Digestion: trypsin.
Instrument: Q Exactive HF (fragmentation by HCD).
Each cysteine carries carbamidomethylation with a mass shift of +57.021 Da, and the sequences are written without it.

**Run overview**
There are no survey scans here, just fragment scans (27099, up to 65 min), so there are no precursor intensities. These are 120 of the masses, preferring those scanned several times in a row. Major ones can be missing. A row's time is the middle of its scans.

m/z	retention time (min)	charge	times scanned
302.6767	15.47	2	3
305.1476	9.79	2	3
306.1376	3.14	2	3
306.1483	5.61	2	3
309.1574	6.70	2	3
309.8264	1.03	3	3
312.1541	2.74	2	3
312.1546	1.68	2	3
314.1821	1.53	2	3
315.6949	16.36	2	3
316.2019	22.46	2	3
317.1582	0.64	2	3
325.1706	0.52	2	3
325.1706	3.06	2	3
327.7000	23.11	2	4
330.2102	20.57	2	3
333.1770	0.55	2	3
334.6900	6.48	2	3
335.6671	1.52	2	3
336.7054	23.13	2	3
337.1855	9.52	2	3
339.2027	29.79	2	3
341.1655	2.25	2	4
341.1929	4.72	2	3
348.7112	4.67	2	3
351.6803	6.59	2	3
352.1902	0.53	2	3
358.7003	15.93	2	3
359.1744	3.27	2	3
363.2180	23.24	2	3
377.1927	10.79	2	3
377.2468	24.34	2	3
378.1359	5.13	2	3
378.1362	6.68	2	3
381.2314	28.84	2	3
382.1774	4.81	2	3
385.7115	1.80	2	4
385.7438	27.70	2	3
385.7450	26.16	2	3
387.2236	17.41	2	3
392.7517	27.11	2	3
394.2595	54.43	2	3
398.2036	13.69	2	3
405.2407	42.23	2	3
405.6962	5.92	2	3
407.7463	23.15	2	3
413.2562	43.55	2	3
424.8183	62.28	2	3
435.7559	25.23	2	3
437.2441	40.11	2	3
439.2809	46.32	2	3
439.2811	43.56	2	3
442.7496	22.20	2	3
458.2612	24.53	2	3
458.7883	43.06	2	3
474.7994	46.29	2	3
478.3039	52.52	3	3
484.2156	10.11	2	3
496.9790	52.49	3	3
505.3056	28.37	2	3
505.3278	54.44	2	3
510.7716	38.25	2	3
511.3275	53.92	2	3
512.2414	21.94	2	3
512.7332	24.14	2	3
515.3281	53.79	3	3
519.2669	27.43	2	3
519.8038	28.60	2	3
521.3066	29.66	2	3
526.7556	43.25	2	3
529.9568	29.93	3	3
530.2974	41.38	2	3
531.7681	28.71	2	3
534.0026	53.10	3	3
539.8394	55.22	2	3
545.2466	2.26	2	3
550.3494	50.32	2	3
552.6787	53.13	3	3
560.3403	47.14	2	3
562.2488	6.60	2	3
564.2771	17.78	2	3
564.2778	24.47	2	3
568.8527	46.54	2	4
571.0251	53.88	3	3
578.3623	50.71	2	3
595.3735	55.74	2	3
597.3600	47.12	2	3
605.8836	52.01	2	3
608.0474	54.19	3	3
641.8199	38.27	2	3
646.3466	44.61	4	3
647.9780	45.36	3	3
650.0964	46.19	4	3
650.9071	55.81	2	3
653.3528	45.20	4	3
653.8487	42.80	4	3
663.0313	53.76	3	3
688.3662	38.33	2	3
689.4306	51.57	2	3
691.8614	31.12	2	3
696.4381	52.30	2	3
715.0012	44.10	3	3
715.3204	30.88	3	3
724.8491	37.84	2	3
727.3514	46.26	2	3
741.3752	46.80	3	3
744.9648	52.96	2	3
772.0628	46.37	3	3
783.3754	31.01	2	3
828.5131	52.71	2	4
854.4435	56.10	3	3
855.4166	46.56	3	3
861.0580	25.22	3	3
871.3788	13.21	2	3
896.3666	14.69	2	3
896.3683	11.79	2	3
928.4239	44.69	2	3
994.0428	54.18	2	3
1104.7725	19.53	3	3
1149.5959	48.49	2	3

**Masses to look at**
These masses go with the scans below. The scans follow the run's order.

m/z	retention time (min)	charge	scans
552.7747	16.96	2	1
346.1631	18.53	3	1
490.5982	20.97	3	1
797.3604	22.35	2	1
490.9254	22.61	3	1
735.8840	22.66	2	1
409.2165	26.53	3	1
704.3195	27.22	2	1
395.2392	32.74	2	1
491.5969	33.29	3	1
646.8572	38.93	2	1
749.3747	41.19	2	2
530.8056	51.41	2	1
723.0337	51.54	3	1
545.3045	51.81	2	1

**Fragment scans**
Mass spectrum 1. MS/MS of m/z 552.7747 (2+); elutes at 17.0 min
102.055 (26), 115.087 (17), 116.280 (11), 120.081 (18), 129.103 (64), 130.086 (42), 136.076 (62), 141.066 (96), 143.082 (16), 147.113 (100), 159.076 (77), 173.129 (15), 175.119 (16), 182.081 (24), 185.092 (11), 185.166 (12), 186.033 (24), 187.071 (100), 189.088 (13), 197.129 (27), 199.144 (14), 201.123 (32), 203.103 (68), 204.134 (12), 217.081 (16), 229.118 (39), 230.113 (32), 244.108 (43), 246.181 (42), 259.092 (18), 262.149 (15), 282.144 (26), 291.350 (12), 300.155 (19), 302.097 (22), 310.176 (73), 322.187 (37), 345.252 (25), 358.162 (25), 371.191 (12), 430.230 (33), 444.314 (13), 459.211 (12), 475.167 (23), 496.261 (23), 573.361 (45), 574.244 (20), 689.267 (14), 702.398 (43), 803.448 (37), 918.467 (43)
Ranking:
- ADDTEEVVVK 99%
What each peak is: 147.113 [y1 +K] | 246.181 [y2 +V] | 345.252 [y3 +V] | 444.314 [y4 +V] | 573.361 [y5 +E] | 702.398 [y6 +E] | 803.448 [y7 +T] | 918.467 [y8 +D] | 187.071 [b2 +AD] | 302.097 [b3 +D] | 129.103 [y1-18] | 130.086 [y1-17] | 159.076 [a2] | 358.162 [int(EEV)] | 459.211 [int(TEEV)] | 475.167 [int(DTEE)] | 102.055 [imm(E)]

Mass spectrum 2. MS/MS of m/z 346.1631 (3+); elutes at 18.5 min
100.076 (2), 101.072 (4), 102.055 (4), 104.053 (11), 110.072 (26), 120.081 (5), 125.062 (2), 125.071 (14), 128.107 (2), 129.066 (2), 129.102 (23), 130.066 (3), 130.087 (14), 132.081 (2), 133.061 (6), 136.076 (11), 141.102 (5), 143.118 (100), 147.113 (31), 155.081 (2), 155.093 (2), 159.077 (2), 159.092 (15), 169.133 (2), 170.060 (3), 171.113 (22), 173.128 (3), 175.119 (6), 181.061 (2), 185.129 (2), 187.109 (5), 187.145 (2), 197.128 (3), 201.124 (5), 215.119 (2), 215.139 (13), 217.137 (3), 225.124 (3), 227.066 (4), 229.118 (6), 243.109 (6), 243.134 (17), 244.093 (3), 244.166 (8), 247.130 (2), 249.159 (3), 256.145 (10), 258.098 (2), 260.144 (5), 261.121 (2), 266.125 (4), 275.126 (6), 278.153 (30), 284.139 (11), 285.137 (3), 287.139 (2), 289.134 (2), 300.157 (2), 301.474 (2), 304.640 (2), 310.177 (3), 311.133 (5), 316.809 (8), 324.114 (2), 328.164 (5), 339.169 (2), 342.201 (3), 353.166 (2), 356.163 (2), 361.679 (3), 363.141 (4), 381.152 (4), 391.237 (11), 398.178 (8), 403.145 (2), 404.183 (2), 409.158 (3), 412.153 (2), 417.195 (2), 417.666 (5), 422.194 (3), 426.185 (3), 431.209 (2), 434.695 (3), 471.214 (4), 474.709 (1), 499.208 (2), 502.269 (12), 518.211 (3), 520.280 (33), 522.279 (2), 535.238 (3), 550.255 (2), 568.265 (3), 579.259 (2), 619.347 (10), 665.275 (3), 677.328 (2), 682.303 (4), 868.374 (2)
Ranking:
- APWFHHQN 90%
What each peak is: 133.061 [y1 +N] | 261.121 [y2 +Q] | 398.178 [y3 +H] | 535.238 [y4 +H] | 682.303 [y5 +F] | 868.374 [y6 +W] | 434.695 [y6^2] | 243.109 [y2-18] | 244.093 [y2-17] | 381.152 [y3-17] | 518.211 [y4-17] | 665.275 [y5-17] | 426.185 [y6-17^2] | 474.709 [y7-17^2] | 141.102 [a2] | 101.072 [imm(Q)] | 110.072 [imm(H)] | 120.081 [imm(F)] | 159.092 [imm(W)]

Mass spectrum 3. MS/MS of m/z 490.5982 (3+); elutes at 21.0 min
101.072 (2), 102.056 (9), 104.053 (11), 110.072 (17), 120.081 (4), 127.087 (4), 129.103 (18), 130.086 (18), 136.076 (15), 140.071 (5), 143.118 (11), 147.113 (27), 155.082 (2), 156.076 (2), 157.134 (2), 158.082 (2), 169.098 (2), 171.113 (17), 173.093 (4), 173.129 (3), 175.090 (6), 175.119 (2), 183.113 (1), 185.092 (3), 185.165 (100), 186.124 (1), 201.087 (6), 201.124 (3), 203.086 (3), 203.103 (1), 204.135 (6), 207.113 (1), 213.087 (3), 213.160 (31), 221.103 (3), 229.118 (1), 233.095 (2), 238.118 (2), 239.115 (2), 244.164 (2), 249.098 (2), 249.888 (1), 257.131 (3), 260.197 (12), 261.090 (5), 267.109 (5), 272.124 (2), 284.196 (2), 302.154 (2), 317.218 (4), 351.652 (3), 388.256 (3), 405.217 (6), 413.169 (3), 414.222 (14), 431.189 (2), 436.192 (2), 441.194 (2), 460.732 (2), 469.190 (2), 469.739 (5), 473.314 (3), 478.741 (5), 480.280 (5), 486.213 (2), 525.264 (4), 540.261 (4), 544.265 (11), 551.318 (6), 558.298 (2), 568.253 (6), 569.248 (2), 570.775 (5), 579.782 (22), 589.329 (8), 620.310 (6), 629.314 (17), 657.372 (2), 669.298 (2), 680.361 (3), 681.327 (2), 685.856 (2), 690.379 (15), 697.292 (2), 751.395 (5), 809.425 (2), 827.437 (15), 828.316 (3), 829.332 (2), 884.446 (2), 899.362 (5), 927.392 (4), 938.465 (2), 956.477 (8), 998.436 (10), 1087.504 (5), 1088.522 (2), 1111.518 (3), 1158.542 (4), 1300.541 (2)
Ranking:
- VIVAMEHTSNGAIK 99%
What each peak is: 147.113 [y1 +K] | 260.197 [y2 +I] | 388.256 [y4 +GA] | 589.329 [y6 +SN] | 690.379 [y7 +T] | 827.437 [y8 +H] | 414.222 [y8^2] | 956.477 [y9 +E] | 478.741 [y9^2] | 1087.504 [y10 +M] | 544.265 [y10^2] | 1158.542 [y11 +A] | 579.782 [y11^2] | 629.314 [y12^2 +V] | 685.856 [y13^2 +I] | 213.160 [b2 +VI] | 129.103 [y1-18] | 130.086 [y1-17] | 809.425 [y8-18] | 405.217 [y8-18^2] | 938.465 [y9-18] | 469.739 [y9-18^2] | 570.775 [y11-18^2] | 620.310 [y12-18^2] | 185.165 [a2] | 143.118 [int(VA-28)] | 171.113 [int(VA)] | 175.090 [int(AM-28)] | 203.086 [int(AM)] | 221.103 [int(HT-18)] | 233.095 [int(ME-28)] | 239.115 [int(HT)] | 249.098 [int(EH-18)] | 261.090 [int(ME)] | 267.109 [int(EH)] | 284.196 [int(IVA)] | 302.154 [int(VAM)] | 102.056 [imm(E)] | 104.053 [imm(M)] | 110.072 [imm(H)]

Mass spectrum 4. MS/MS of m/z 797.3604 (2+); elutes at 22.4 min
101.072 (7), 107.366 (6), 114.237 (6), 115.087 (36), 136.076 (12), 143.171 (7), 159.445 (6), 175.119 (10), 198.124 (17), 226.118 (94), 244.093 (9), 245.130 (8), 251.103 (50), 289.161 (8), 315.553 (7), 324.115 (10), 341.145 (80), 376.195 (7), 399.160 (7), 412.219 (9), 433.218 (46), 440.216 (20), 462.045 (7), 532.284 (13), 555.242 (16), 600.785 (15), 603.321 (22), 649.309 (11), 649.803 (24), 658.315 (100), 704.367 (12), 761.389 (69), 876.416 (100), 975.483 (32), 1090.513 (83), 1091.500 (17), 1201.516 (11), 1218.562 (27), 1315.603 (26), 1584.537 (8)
Ranking:
- DYPQDVDGTAVGSNR 99%
What each peak is: 175.119 [y1 +R] | 289.161 [y2 +N] | 376.195 [y3 +S] | 433.218 [y4 +G] | 532.284 [y5 +V] | 603.321 [y6 +A] | 704.367 [y7 +T] | 761.389 [y8 +G] | 876.416 [y9 +D] | 975.483 [y10 +V] | 1090.513 [y11 +D] | 1218.562 [y12 +Q] | 658.315 [y13^2 +P] | 600.785 [y12-18^2] | 649.309 [y13-18^2] | 649.803 [y13-17^2] | 251.103 [a2] | 198.124 [int(PQ-28)] | 226.118 [int(PQ)] | 244.093 [int(QD)] | 341.145 [int(PQD)] | 440.216 [int(PQDV)] | 555.242 [int(PQDVD)] | 101.072 [imm(Q)] | 136.076 [imm(Y)]

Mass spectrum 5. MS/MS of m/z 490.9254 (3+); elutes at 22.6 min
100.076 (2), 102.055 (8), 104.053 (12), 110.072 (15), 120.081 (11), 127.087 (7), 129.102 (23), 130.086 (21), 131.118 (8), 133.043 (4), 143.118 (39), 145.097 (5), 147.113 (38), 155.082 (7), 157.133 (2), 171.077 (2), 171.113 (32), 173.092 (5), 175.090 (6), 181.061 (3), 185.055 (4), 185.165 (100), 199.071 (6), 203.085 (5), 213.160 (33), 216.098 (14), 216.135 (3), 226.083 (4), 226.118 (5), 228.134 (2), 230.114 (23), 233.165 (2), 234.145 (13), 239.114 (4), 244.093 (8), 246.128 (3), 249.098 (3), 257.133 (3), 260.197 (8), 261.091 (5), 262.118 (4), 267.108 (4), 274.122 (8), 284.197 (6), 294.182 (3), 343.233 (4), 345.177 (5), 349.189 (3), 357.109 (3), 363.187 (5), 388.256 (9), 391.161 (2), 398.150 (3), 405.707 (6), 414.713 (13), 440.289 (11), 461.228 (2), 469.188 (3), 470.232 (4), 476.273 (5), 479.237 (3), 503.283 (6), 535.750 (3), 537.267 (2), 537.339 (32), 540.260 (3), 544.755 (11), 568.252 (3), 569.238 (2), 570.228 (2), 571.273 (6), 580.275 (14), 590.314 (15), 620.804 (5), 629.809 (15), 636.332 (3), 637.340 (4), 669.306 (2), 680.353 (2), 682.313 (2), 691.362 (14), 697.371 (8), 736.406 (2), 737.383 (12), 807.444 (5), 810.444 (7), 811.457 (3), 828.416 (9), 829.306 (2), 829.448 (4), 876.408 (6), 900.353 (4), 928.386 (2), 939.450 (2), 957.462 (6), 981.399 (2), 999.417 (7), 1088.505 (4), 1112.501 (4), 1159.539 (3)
Relative to scan 3, the neutral mass is about 0.98 Da heavier. Recurring here: scan 3's b2, y1, y2 and y4. Shifted by that mass, divided by the ion's charge: that scan's y6 to 590.314, y7 to 691.362, y8 to 828.416, y8^2 to 414.713, y9 to 957.462.
Ranking:
- VIVAMEHTSN(+0.98)GAIK 99%
What each peak is: 147.113 [y1 +K] | 260.197 [y2 +I] | 388.256 [y4 +GA] | 503.283 [y5 +N(+0.98)] | 590.314 [y6 +S] | 691.362 [y7 +T] | 828.416 [y8 +H] | 414.713 [y8^2] | 957.462 [y9 +E] | 479.237 [y9^2] | 1088.505 [y10 +M] | 544.755 [y10^2] | 1159.539 [y11 +A] | 580.275 [y11^2] | 629.809 [y12^2 +V] | 213.160 [b2 +VI] | 129.102 [y1-18] | 130.086 [y1-17] | 405.707 [y8-18^2] | 939.450 [y9-18] | 470.232 [y9-18^2] | 535.750 [y10-18^2] | 571.273 [y11-18^2] | 620.804 [y12-18^2] | 185.165 [a2] | 143.118 [int(VA-28)] | 171.113 [int(VA)] | 175.090 [int(AM-28)] | 203.085 [int(AM)] | 239.114 [int(HT)] | 244.093 [int(N(+0.98)GA)] | 249.098 [int(EH-18)] | 261.091 [int(ME)] | 267.108 [int(EH)] | 284.197 [int(IVA)] | 398.150 [int(MEH)] | 469.188 [int(AMEH)] | 102.055 [imm(E)] | 104.053 [imm(M)] | 110.072 [imm(H)]

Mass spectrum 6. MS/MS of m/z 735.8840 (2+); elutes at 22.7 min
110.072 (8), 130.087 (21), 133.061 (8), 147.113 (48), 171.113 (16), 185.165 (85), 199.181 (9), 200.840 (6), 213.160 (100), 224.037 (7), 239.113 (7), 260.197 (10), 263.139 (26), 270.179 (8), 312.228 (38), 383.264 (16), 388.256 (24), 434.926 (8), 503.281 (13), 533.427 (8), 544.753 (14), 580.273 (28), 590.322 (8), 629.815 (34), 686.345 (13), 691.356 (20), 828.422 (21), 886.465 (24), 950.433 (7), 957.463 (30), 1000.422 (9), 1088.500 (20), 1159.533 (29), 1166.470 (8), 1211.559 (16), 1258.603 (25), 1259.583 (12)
Same neutral mass as scan 5, in a different charge state and at about the same time. The peaks in common include that scan's y7, y8, y9, y10, y10^2, y11, y11^2 and y12^2.
Ranking:
- VIVAMEHTSN(+0.98)GAIK 99%
What each peak is: 147.113 [y1 +K] | 260.197 [y2 +I] | 388.256 [y4 +GA] | 503.281 [y5 +N(+0.98)] | 590.322 [y6 +S] | 691.356 [y7 +T] | 828.422 [y8 +H] | 957.463 [y9 +E] | 1088.500 [y10 +M] | 544.753 [y10^2] | 1159.533 [y11 +A] | 580.273 [y11^2] | 1258.603 [y12 +V] | 629.815 [y12^2] | 686.345 [y13^2 +I] | 213.160 [b2 +VI] | 312.228 [b3 +V] | 383.264 [b4 +A] | 1211.559 [b12] | 130.087 [y1-17] | 185.165 [a2] | 171.113 [int(VA)] | 239.113 [int(HT)] | 110.072 [imm(H)]

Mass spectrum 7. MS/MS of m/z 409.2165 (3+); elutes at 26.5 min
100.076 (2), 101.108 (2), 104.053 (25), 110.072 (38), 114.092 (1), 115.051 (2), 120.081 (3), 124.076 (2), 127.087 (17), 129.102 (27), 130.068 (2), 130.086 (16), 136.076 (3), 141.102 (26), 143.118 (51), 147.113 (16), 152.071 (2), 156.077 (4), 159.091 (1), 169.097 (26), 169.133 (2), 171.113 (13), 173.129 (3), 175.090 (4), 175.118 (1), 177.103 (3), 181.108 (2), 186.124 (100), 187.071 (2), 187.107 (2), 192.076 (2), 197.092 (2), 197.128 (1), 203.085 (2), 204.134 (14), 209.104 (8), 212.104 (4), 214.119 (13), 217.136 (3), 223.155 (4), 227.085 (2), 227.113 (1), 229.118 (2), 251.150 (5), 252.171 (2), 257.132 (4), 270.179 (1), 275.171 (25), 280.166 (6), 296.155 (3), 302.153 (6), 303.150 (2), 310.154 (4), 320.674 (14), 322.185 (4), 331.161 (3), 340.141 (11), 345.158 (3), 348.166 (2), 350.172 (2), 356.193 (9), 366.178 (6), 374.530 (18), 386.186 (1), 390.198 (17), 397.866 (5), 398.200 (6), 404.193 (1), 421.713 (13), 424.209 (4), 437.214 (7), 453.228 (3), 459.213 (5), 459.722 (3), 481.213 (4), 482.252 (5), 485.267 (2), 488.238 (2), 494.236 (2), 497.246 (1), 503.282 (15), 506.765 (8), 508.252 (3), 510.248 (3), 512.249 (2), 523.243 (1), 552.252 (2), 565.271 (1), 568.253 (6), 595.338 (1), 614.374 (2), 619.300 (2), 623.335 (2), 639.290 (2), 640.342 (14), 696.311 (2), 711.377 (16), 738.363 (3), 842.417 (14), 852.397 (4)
Ranking:
- NVGIMAHIDAGK 99%
What each peak is: 147.113 [y1 +K] | 204.134 [y2 +G] | 275.171 [y3 +A] | 390.198 [y4 +D] | 503.282 [y5 +I] | 640.342 [y6 +H] | 320.674 [y6^2] | 711.377 [y7 +A] | 356.193 [y7^2] | 842.417 [y8 +M] | 421.713 [y8^2] | 506.765 [y10^2 +GI] | 214.119 [b2 +NV] | 129.102 [y1-18] | 130.086 [y1-17] | 187.107 [y2-17] | 485.267 [y5-18] | 197.092 [b2-17] | 186.124 [a2] | 143.118 [int(GI-28)] | 171.113 [int(GI)] | 175.090 [int(MA-28)] | 181.108 [int(AH-28)] | 187.071 [int(DA)] | 203.085 [int(MA)] | 209.104 [int(AH)] | 223.155 [int(HI-28)] | 229.118 [int(ID)] | 251.150 [int(HI)] | 270.179 [int(VGI)] | 302.153 [int(GIM)] | 322.185 [int(AHI)] | 340.141 [int(MAH)] | 366.178 [int(HID)] | 437.214 [int(AHID)] | 453.228 [int(IMAH)] | 101.108 [imm(K)] | 104.053 [imm(M)] | 110.072 [imm(H)]

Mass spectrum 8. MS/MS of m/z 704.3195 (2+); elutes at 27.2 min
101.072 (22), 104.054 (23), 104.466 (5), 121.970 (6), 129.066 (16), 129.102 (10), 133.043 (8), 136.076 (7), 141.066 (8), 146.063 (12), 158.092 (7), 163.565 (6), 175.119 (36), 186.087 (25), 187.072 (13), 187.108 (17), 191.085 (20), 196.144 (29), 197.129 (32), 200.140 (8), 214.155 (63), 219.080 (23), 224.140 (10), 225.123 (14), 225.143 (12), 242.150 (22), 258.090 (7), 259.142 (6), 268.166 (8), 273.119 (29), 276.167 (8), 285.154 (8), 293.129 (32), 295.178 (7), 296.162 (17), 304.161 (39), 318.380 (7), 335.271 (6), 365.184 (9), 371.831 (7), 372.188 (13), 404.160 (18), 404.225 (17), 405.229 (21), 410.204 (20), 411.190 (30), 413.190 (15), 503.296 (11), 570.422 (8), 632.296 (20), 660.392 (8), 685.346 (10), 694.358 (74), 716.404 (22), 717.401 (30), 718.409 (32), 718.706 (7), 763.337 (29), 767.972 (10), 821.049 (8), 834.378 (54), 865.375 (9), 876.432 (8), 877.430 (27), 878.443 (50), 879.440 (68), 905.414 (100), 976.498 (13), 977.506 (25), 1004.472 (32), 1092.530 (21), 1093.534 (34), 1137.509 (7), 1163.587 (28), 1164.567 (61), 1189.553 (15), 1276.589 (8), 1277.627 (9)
Ranking:
- MSGQVAAMVNDER 99%
What each peak is: 175.119 [y1 +R] | 304.161 [y2 +E] | 632.296 [y5 +VND] | 763.337 [y6 +M] | 834.378 [y7 +A] | 905.414 [y8 +A] | 1004.472 [y9 +V] | 1189.553 [y11 +GQ] | 1276.589 [y12 +S] | 219.080 [b2 +MS] | 404.160 [b4 +GQ] | 158.092 [y1-17] | 258.090 [b3-18] | 191.085 [a2] | 242.150 [int(VAA)] | 273.119 [int(SGQ)] | 285.154 [int(GQV)] | 372.188 [int(SGQV)] | 101.072 [imm(Q)] | 104.054 [imm(M)]

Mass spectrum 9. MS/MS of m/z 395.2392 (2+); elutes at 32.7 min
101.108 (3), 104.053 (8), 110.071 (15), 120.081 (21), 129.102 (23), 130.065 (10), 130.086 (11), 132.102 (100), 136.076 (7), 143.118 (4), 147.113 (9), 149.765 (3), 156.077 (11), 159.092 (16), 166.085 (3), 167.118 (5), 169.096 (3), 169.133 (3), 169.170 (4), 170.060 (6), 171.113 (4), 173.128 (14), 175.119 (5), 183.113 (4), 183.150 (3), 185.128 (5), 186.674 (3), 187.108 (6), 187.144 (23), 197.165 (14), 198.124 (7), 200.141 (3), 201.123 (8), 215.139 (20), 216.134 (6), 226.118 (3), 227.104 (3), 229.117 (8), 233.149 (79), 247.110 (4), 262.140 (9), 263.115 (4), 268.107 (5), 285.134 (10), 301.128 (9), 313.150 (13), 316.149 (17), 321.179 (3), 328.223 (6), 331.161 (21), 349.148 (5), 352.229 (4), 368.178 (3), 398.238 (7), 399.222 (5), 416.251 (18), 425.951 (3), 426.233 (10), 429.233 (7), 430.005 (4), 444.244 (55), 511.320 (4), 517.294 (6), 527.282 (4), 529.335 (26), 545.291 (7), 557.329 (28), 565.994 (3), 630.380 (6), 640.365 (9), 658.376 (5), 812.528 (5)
Ranking:
- KSDIITL 98%
What each peak is: 132.102 [y1 +L] | 233.149 [y2 +T] | 216.134 [b2 +KS] | 331.161 [b3 +D] | 444.244 [b4 +I] | 557.329 [b5 +I] | 658.376 [b6 +T] | 215.139 [y2-18] | 328.223 [y3-18] | 198.124 [b2-18] | 313.150 [b3-18] | 426.233 [b4-18] | 640.365 [b6-18] | 321.179 [b6-17^2] | 101.108 [a1] | 416.251 [a4] | 529.335 [a5] | 630.380 [a6] | 201.123 [int(DI-28)] | 229.117 [int(DI)] | 316.149 [int(SDI)] | 429.233 [int(SDII)]

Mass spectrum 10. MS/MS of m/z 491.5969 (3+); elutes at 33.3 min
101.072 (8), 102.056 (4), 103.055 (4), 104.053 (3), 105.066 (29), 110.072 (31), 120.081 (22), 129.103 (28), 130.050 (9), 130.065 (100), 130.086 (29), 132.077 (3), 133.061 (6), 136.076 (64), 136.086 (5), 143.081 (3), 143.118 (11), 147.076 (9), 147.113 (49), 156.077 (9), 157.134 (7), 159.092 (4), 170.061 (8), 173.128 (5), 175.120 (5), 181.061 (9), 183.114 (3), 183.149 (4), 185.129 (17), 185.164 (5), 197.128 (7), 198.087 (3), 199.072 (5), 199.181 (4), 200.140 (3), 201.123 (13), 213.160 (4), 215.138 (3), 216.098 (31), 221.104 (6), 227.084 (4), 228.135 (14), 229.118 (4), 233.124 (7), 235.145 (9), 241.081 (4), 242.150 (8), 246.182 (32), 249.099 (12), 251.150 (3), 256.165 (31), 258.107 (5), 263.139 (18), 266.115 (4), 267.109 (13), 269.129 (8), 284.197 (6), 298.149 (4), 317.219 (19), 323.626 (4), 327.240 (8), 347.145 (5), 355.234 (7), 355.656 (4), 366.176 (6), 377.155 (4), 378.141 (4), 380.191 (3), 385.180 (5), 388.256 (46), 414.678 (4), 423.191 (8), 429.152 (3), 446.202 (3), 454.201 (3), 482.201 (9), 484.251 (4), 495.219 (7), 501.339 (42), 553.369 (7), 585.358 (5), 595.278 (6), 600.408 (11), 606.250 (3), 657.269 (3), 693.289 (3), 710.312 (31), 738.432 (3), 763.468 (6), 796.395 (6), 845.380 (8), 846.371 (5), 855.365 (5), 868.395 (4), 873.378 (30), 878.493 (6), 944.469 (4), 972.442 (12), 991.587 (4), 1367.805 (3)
Ranking:
- SQEHLDYVIAAVK 99%
What each peak is: 147.113 [y1 +K] | 246.182 [y2 +V] | 317.219 [y3 +A] | 388.256 [y4 +A] | 501.339 [y5 +I] | 600.408 [y6 +V] | 763.468 [y7 +Y] | 878.493 [y8 +D] | 991.587 [y9 +L] | 216.098 [b2 +SQ] | 482.201 [b4 +EH] | 595.278 [b5 +L] | 298.149 [b5^2] | 710.312 [b6 +D] | 355.656 [b6^2] | 873.378 [b7 +Y] | 972.442 [b8 +V] | 129.103 [y1-18] | 130.086 [y1-17] | 198.087 [b2-18] | 199.072 [b2-17] | 693.289 [b6-17] | 347.145 [b6-17^2] | 855.365 [b7-18] | 454.201 [a4] | 845.380 [a7] | 143.081 [int(AA)] | 157.134 [int(IA-28)] | 185.129 [int(IA)] | 185.164 [int(VI-28)] | 201.123 [int(LD-28)] | 213.160 [int(VI)] | 229.118 [int(LD)] | 235.145 [int(YV-28)] | 242.150 [int(AAV)] | 249.099 [int(EH-18)] | 251.150 [int(HL)] | 256.165 [int(IAA)] | 258.107 [int(QE)] | 263.139 [int(YV)] | 267.109 [int(EH)] | 284.197 [int(VIA)] | 355.234 [int(VIAA)] | 366.176 [int(HLD)] | 380.191 [int(EHL)] | 495.219 [int(EHLD)] | 101.072 [imm(Q)] | 102.056 [imm(E)] | 110.072 [imm(H)] | 136.076 [imm(Y)]

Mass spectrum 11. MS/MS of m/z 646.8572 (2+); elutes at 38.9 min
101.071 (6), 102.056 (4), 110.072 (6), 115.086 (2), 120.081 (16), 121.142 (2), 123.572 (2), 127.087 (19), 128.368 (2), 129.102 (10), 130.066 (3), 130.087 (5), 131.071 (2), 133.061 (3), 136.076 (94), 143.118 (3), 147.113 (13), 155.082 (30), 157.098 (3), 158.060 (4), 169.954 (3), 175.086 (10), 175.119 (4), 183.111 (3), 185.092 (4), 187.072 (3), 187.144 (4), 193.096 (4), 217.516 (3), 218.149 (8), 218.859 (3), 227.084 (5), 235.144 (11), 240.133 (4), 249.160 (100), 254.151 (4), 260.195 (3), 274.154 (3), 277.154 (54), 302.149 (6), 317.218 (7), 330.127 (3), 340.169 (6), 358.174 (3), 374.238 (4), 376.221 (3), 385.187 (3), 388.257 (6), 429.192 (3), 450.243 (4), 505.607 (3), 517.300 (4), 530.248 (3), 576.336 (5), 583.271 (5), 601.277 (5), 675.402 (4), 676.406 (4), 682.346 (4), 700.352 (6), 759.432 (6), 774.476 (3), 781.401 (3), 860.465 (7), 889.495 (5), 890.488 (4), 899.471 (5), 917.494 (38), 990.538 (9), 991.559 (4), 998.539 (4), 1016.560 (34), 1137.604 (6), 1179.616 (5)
Ranking:
- LYVGTIEEAVAK 99%
What each peak is: 147.113 [y1 +K] | 218.149 [y2 +A] | 317.218 [y3 +V] | 388.257 [y4 +A] | 517.300 [y5 +E] | 759.432 [y7 +IE] | 860.465 [y8 +T] | 917.494 [y9 +G] | 1016.560 [y10 +V] | 1179.616 [y11 +Y] | 277.154 [b2 +LY] | 376.221 [b3 +V] | 129.102 [y1-18] | 130.087 [y1-17] | 899.471 [y9-18] | 450.243 [y9-18^2] | 998.539 [y10-18] | 249.160 [a2] | 157.098 [int(VG)] | 330.127 [int(EEA)] | 102.056 [imm(E)] | 136.076 [imm(Y)]

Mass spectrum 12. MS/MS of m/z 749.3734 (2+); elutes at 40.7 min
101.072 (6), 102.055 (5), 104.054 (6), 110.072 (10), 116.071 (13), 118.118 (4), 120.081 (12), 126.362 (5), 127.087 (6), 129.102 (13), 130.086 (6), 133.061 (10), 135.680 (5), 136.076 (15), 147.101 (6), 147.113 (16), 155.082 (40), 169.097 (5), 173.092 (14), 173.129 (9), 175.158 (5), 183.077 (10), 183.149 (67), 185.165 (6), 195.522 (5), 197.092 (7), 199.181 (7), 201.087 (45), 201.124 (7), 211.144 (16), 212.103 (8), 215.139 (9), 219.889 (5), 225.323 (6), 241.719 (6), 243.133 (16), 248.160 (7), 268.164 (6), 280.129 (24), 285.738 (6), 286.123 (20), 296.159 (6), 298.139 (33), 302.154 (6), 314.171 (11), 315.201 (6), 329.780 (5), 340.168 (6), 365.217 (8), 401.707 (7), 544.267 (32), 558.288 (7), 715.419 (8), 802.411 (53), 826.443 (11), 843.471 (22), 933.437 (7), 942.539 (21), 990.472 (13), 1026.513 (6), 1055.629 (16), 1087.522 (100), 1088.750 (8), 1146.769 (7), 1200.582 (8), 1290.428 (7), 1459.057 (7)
Ranking:
- EAPLPGMPFGEGPAK 99%
What each peak is: 147.113 [y1 +K] | 315.201 [y3 +PA] | 558.288 [y6 +GEG] | 802.411 [y8 +PF] | 401.707 [y8^2] | 990.472 [y10 +GM] | 1087.522 [y11 +P] | 544.267 [y11^2] | 201.087 [b2 +EA] | 298.139 [b3 +P] | 129.102 [y1-18] | 130.086 [y1-17] | 201.124 [y2-17] | 183.077 [b2-18] | 280.129 [b3-18] | 102.055 [a1] | 173.092 [a2] | 127.087 [int(PG-28)] | 155.082 [int(PG)] | 169.097 [int(AP)] | 183.149 [int(PL-28)] | 211.144 [int(PL)] | 268.164 [int(LPG)] | 286.123 [int(PGM)] | 365.217 [int(PLPG)] | 104.054 [imm(M)] | 120.081 [imm(F)]

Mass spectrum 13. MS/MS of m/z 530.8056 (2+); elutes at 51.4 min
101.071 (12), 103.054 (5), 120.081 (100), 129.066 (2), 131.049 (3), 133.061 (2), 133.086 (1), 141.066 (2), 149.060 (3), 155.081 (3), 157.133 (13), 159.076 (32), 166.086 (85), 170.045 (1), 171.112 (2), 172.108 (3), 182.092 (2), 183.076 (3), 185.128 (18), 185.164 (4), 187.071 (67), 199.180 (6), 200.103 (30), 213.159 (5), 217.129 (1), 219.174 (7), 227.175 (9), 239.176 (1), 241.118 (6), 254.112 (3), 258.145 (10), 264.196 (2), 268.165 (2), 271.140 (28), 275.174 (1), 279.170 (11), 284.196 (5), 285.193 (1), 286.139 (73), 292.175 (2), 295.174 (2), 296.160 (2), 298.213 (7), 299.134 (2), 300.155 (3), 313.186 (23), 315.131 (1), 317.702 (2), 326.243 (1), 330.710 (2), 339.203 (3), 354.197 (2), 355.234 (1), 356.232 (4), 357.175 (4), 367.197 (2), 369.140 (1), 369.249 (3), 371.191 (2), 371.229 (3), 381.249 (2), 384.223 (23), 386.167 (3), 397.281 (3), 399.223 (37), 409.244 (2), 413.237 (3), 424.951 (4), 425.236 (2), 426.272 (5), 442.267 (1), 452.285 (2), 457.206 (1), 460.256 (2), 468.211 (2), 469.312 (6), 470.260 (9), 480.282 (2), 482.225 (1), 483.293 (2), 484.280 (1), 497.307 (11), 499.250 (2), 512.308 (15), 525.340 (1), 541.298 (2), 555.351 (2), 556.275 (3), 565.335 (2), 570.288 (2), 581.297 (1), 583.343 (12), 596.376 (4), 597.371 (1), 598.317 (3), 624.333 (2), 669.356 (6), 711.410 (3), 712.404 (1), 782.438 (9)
Ranking:
- DAVIIAQALF 99%
What each peak is: 166.086 [y1 +F] | 279.170 [y2 +L] | 187.071 [b2 +DA] | 286.139 [b3 +V] | 399.223 [b4 +I] | 512.308 [b5 +I] | 583.343 [b6 +A] | 782.438 [b8 +QA] | 460.256 [y4-18] | 565.335 [b6-18] | 159.076 [a2] | 258.145 [a3] | 371.229 [a4] | 555.351 [a6] | 157.133 [int(IA-28)] | 171.112 [int(AV)] | 172.108 [int(AQ-28)] | 185.128 [int(IA)] | 185.164 [int(VI-28)] | 199.180 [int(II-28)] | 200.103 [int(AQ)] | 213.159 [int(VI)] | 227.175 [int(II)] | 271.140 [int(AQA)] | 284.196 [int(AVI)] | 298.213 [int(IIA)] | 313.186 [int(IAQ)] | 326.243 [int(VII)] | 384.223 [int(IAQA)] | 397.281 [int(AVII)] | 426.272 [int(IIAQ)] | 101.071 [imm(Q)] | 120.081 [imm(F)]

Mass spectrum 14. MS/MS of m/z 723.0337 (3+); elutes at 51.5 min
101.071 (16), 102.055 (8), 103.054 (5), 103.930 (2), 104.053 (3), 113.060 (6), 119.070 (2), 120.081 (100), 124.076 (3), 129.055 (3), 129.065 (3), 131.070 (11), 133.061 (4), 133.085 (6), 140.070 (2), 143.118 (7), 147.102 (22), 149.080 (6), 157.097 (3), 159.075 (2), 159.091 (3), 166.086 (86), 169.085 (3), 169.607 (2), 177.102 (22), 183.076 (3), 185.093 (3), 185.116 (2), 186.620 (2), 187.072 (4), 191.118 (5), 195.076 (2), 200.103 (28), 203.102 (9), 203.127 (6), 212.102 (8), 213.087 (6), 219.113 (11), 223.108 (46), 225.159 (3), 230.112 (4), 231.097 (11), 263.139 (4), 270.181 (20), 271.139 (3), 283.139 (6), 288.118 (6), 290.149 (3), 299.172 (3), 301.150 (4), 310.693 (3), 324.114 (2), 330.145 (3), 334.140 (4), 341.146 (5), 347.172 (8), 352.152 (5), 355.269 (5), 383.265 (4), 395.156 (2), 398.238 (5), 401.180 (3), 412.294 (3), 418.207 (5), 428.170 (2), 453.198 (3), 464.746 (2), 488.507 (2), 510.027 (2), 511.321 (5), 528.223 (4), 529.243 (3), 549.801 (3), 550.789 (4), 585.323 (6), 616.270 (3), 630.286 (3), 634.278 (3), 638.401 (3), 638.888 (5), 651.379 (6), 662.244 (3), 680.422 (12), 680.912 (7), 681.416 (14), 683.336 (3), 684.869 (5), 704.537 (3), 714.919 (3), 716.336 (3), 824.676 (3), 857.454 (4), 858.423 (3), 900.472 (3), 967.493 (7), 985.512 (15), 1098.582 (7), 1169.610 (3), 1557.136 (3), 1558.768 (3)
Ranking:
- VGIIGAGTMGAGIAQAFAQTEGF 99%
What each peak is: 166.086 [y1 +F] | 223.108 [y2 +G] | 352.152 [y3 +E] | 453.198 [y4 +T] | 157.097 [b2 +VG] | 270.181 [b3 +I] | 383.265 [b4 +I] | 511.321 [b6 +GA] | 857.454 [b10] | 985.512 [b12 +AG] | 334.140 [y3-18] | 634.278 [y6-18] | 651.379 [b8-18] | 355.269 [a4] | 129.065 [int(GA)] | 159.075 [int(GT)] | 187.072 [int(EG)] | 191.118 [int(AF-28)] | 200.103 [int(AQ)] | 203.102 [int(TE-28)] | 212.102 [int(QT-18)] | 213.087 [int(TE-18)] | 219.113 [int(AF)] | 230.112 [int(QT)] | 231.097 [int(TE)] | 271.139 [int(AQA)] | 283.139 [int(AQT-18)] | 288.118 [int(TEG)] | 290.149 [int(AFA)] | 299.172 [int(IGAG)] | 301.150 [int(AQT)] | 347.172 [int(QAF)] | 418.207 [int(AQAF)] | 101.071 [imm(Q)] | 102.055 [imm(E)] | 104.053 [imm(M)] | 120.081 [imm(F)]

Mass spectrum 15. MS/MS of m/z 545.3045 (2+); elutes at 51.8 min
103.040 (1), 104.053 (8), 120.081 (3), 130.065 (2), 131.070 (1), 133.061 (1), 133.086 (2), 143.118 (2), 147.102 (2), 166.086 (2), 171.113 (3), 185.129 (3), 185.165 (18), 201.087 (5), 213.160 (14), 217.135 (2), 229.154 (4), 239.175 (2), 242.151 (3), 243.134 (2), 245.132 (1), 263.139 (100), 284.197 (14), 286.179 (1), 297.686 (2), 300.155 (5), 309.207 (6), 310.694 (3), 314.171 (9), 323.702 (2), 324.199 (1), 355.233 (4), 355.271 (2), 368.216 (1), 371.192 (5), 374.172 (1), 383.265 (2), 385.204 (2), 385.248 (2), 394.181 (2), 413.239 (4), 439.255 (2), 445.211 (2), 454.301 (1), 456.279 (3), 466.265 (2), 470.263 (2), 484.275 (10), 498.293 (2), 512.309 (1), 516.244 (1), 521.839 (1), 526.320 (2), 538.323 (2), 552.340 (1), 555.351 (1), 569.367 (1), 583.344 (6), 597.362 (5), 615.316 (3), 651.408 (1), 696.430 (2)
Ranking:
- VLAVAELMPF 99%
What each peak is: 166.086 [y1 +F] | 263.139 [y2 +P] | 394.181 [y3 +M] | 213.160 [b2 +VL] | 284.197 [b3 +A] | 383.265 [b4 +V] | 454.301 [b5 +A] | 583.344 [b6 +E] | 696.430 [b7 +L] | 185.165 [a2] | 355.271 [a4] | 555.351 [a6] | 143.118 [int(AV-28)] | 171.113 [int(AV)] | 185.129 [int(LA)] | 201.087 [int(AE)] | 217.135 [int(LM-28)] | 242.151 [int(AVA)] | 243.134 [int(EL)] | 245.132 [int(LM)] | 300.155 [int(VAE)] | 314.171 [int(AEL)] | 355.233 [int(LAVA)] | 371.192 [int(AVAE)] | 374.172 [int(ELM)] | 413.239 [int(VAEL)] | 445.211 [int(AELM)] | 104.053 [imm(M)] | 120.081 [imm(F)]

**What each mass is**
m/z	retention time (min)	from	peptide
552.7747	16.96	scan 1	ADDTEEVVVK
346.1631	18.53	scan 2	APWFHHQN
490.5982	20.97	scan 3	VIVAMEHTSNGAIK
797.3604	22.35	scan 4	DYPQDVDGTAVGSNR
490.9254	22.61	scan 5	VIVAMEHTSN(+0.98)GAIK
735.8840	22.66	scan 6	VIVAMEHTSN(+0.98)GAIK
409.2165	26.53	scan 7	NVGIMAHIDAGK
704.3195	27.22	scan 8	MSGQVAAMVNDER
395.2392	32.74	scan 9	KSDIITL
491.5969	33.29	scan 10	SQEHLDYVIAAVK
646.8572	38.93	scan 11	LYVGTIEEAVAK
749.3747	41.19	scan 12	EAPLPGMPFGEGPAK
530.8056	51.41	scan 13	DAVIIAQALF
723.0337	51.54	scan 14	VGIIGAGTMGAGIAQAFAQTEGF
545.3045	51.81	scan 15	VLAVAELMPF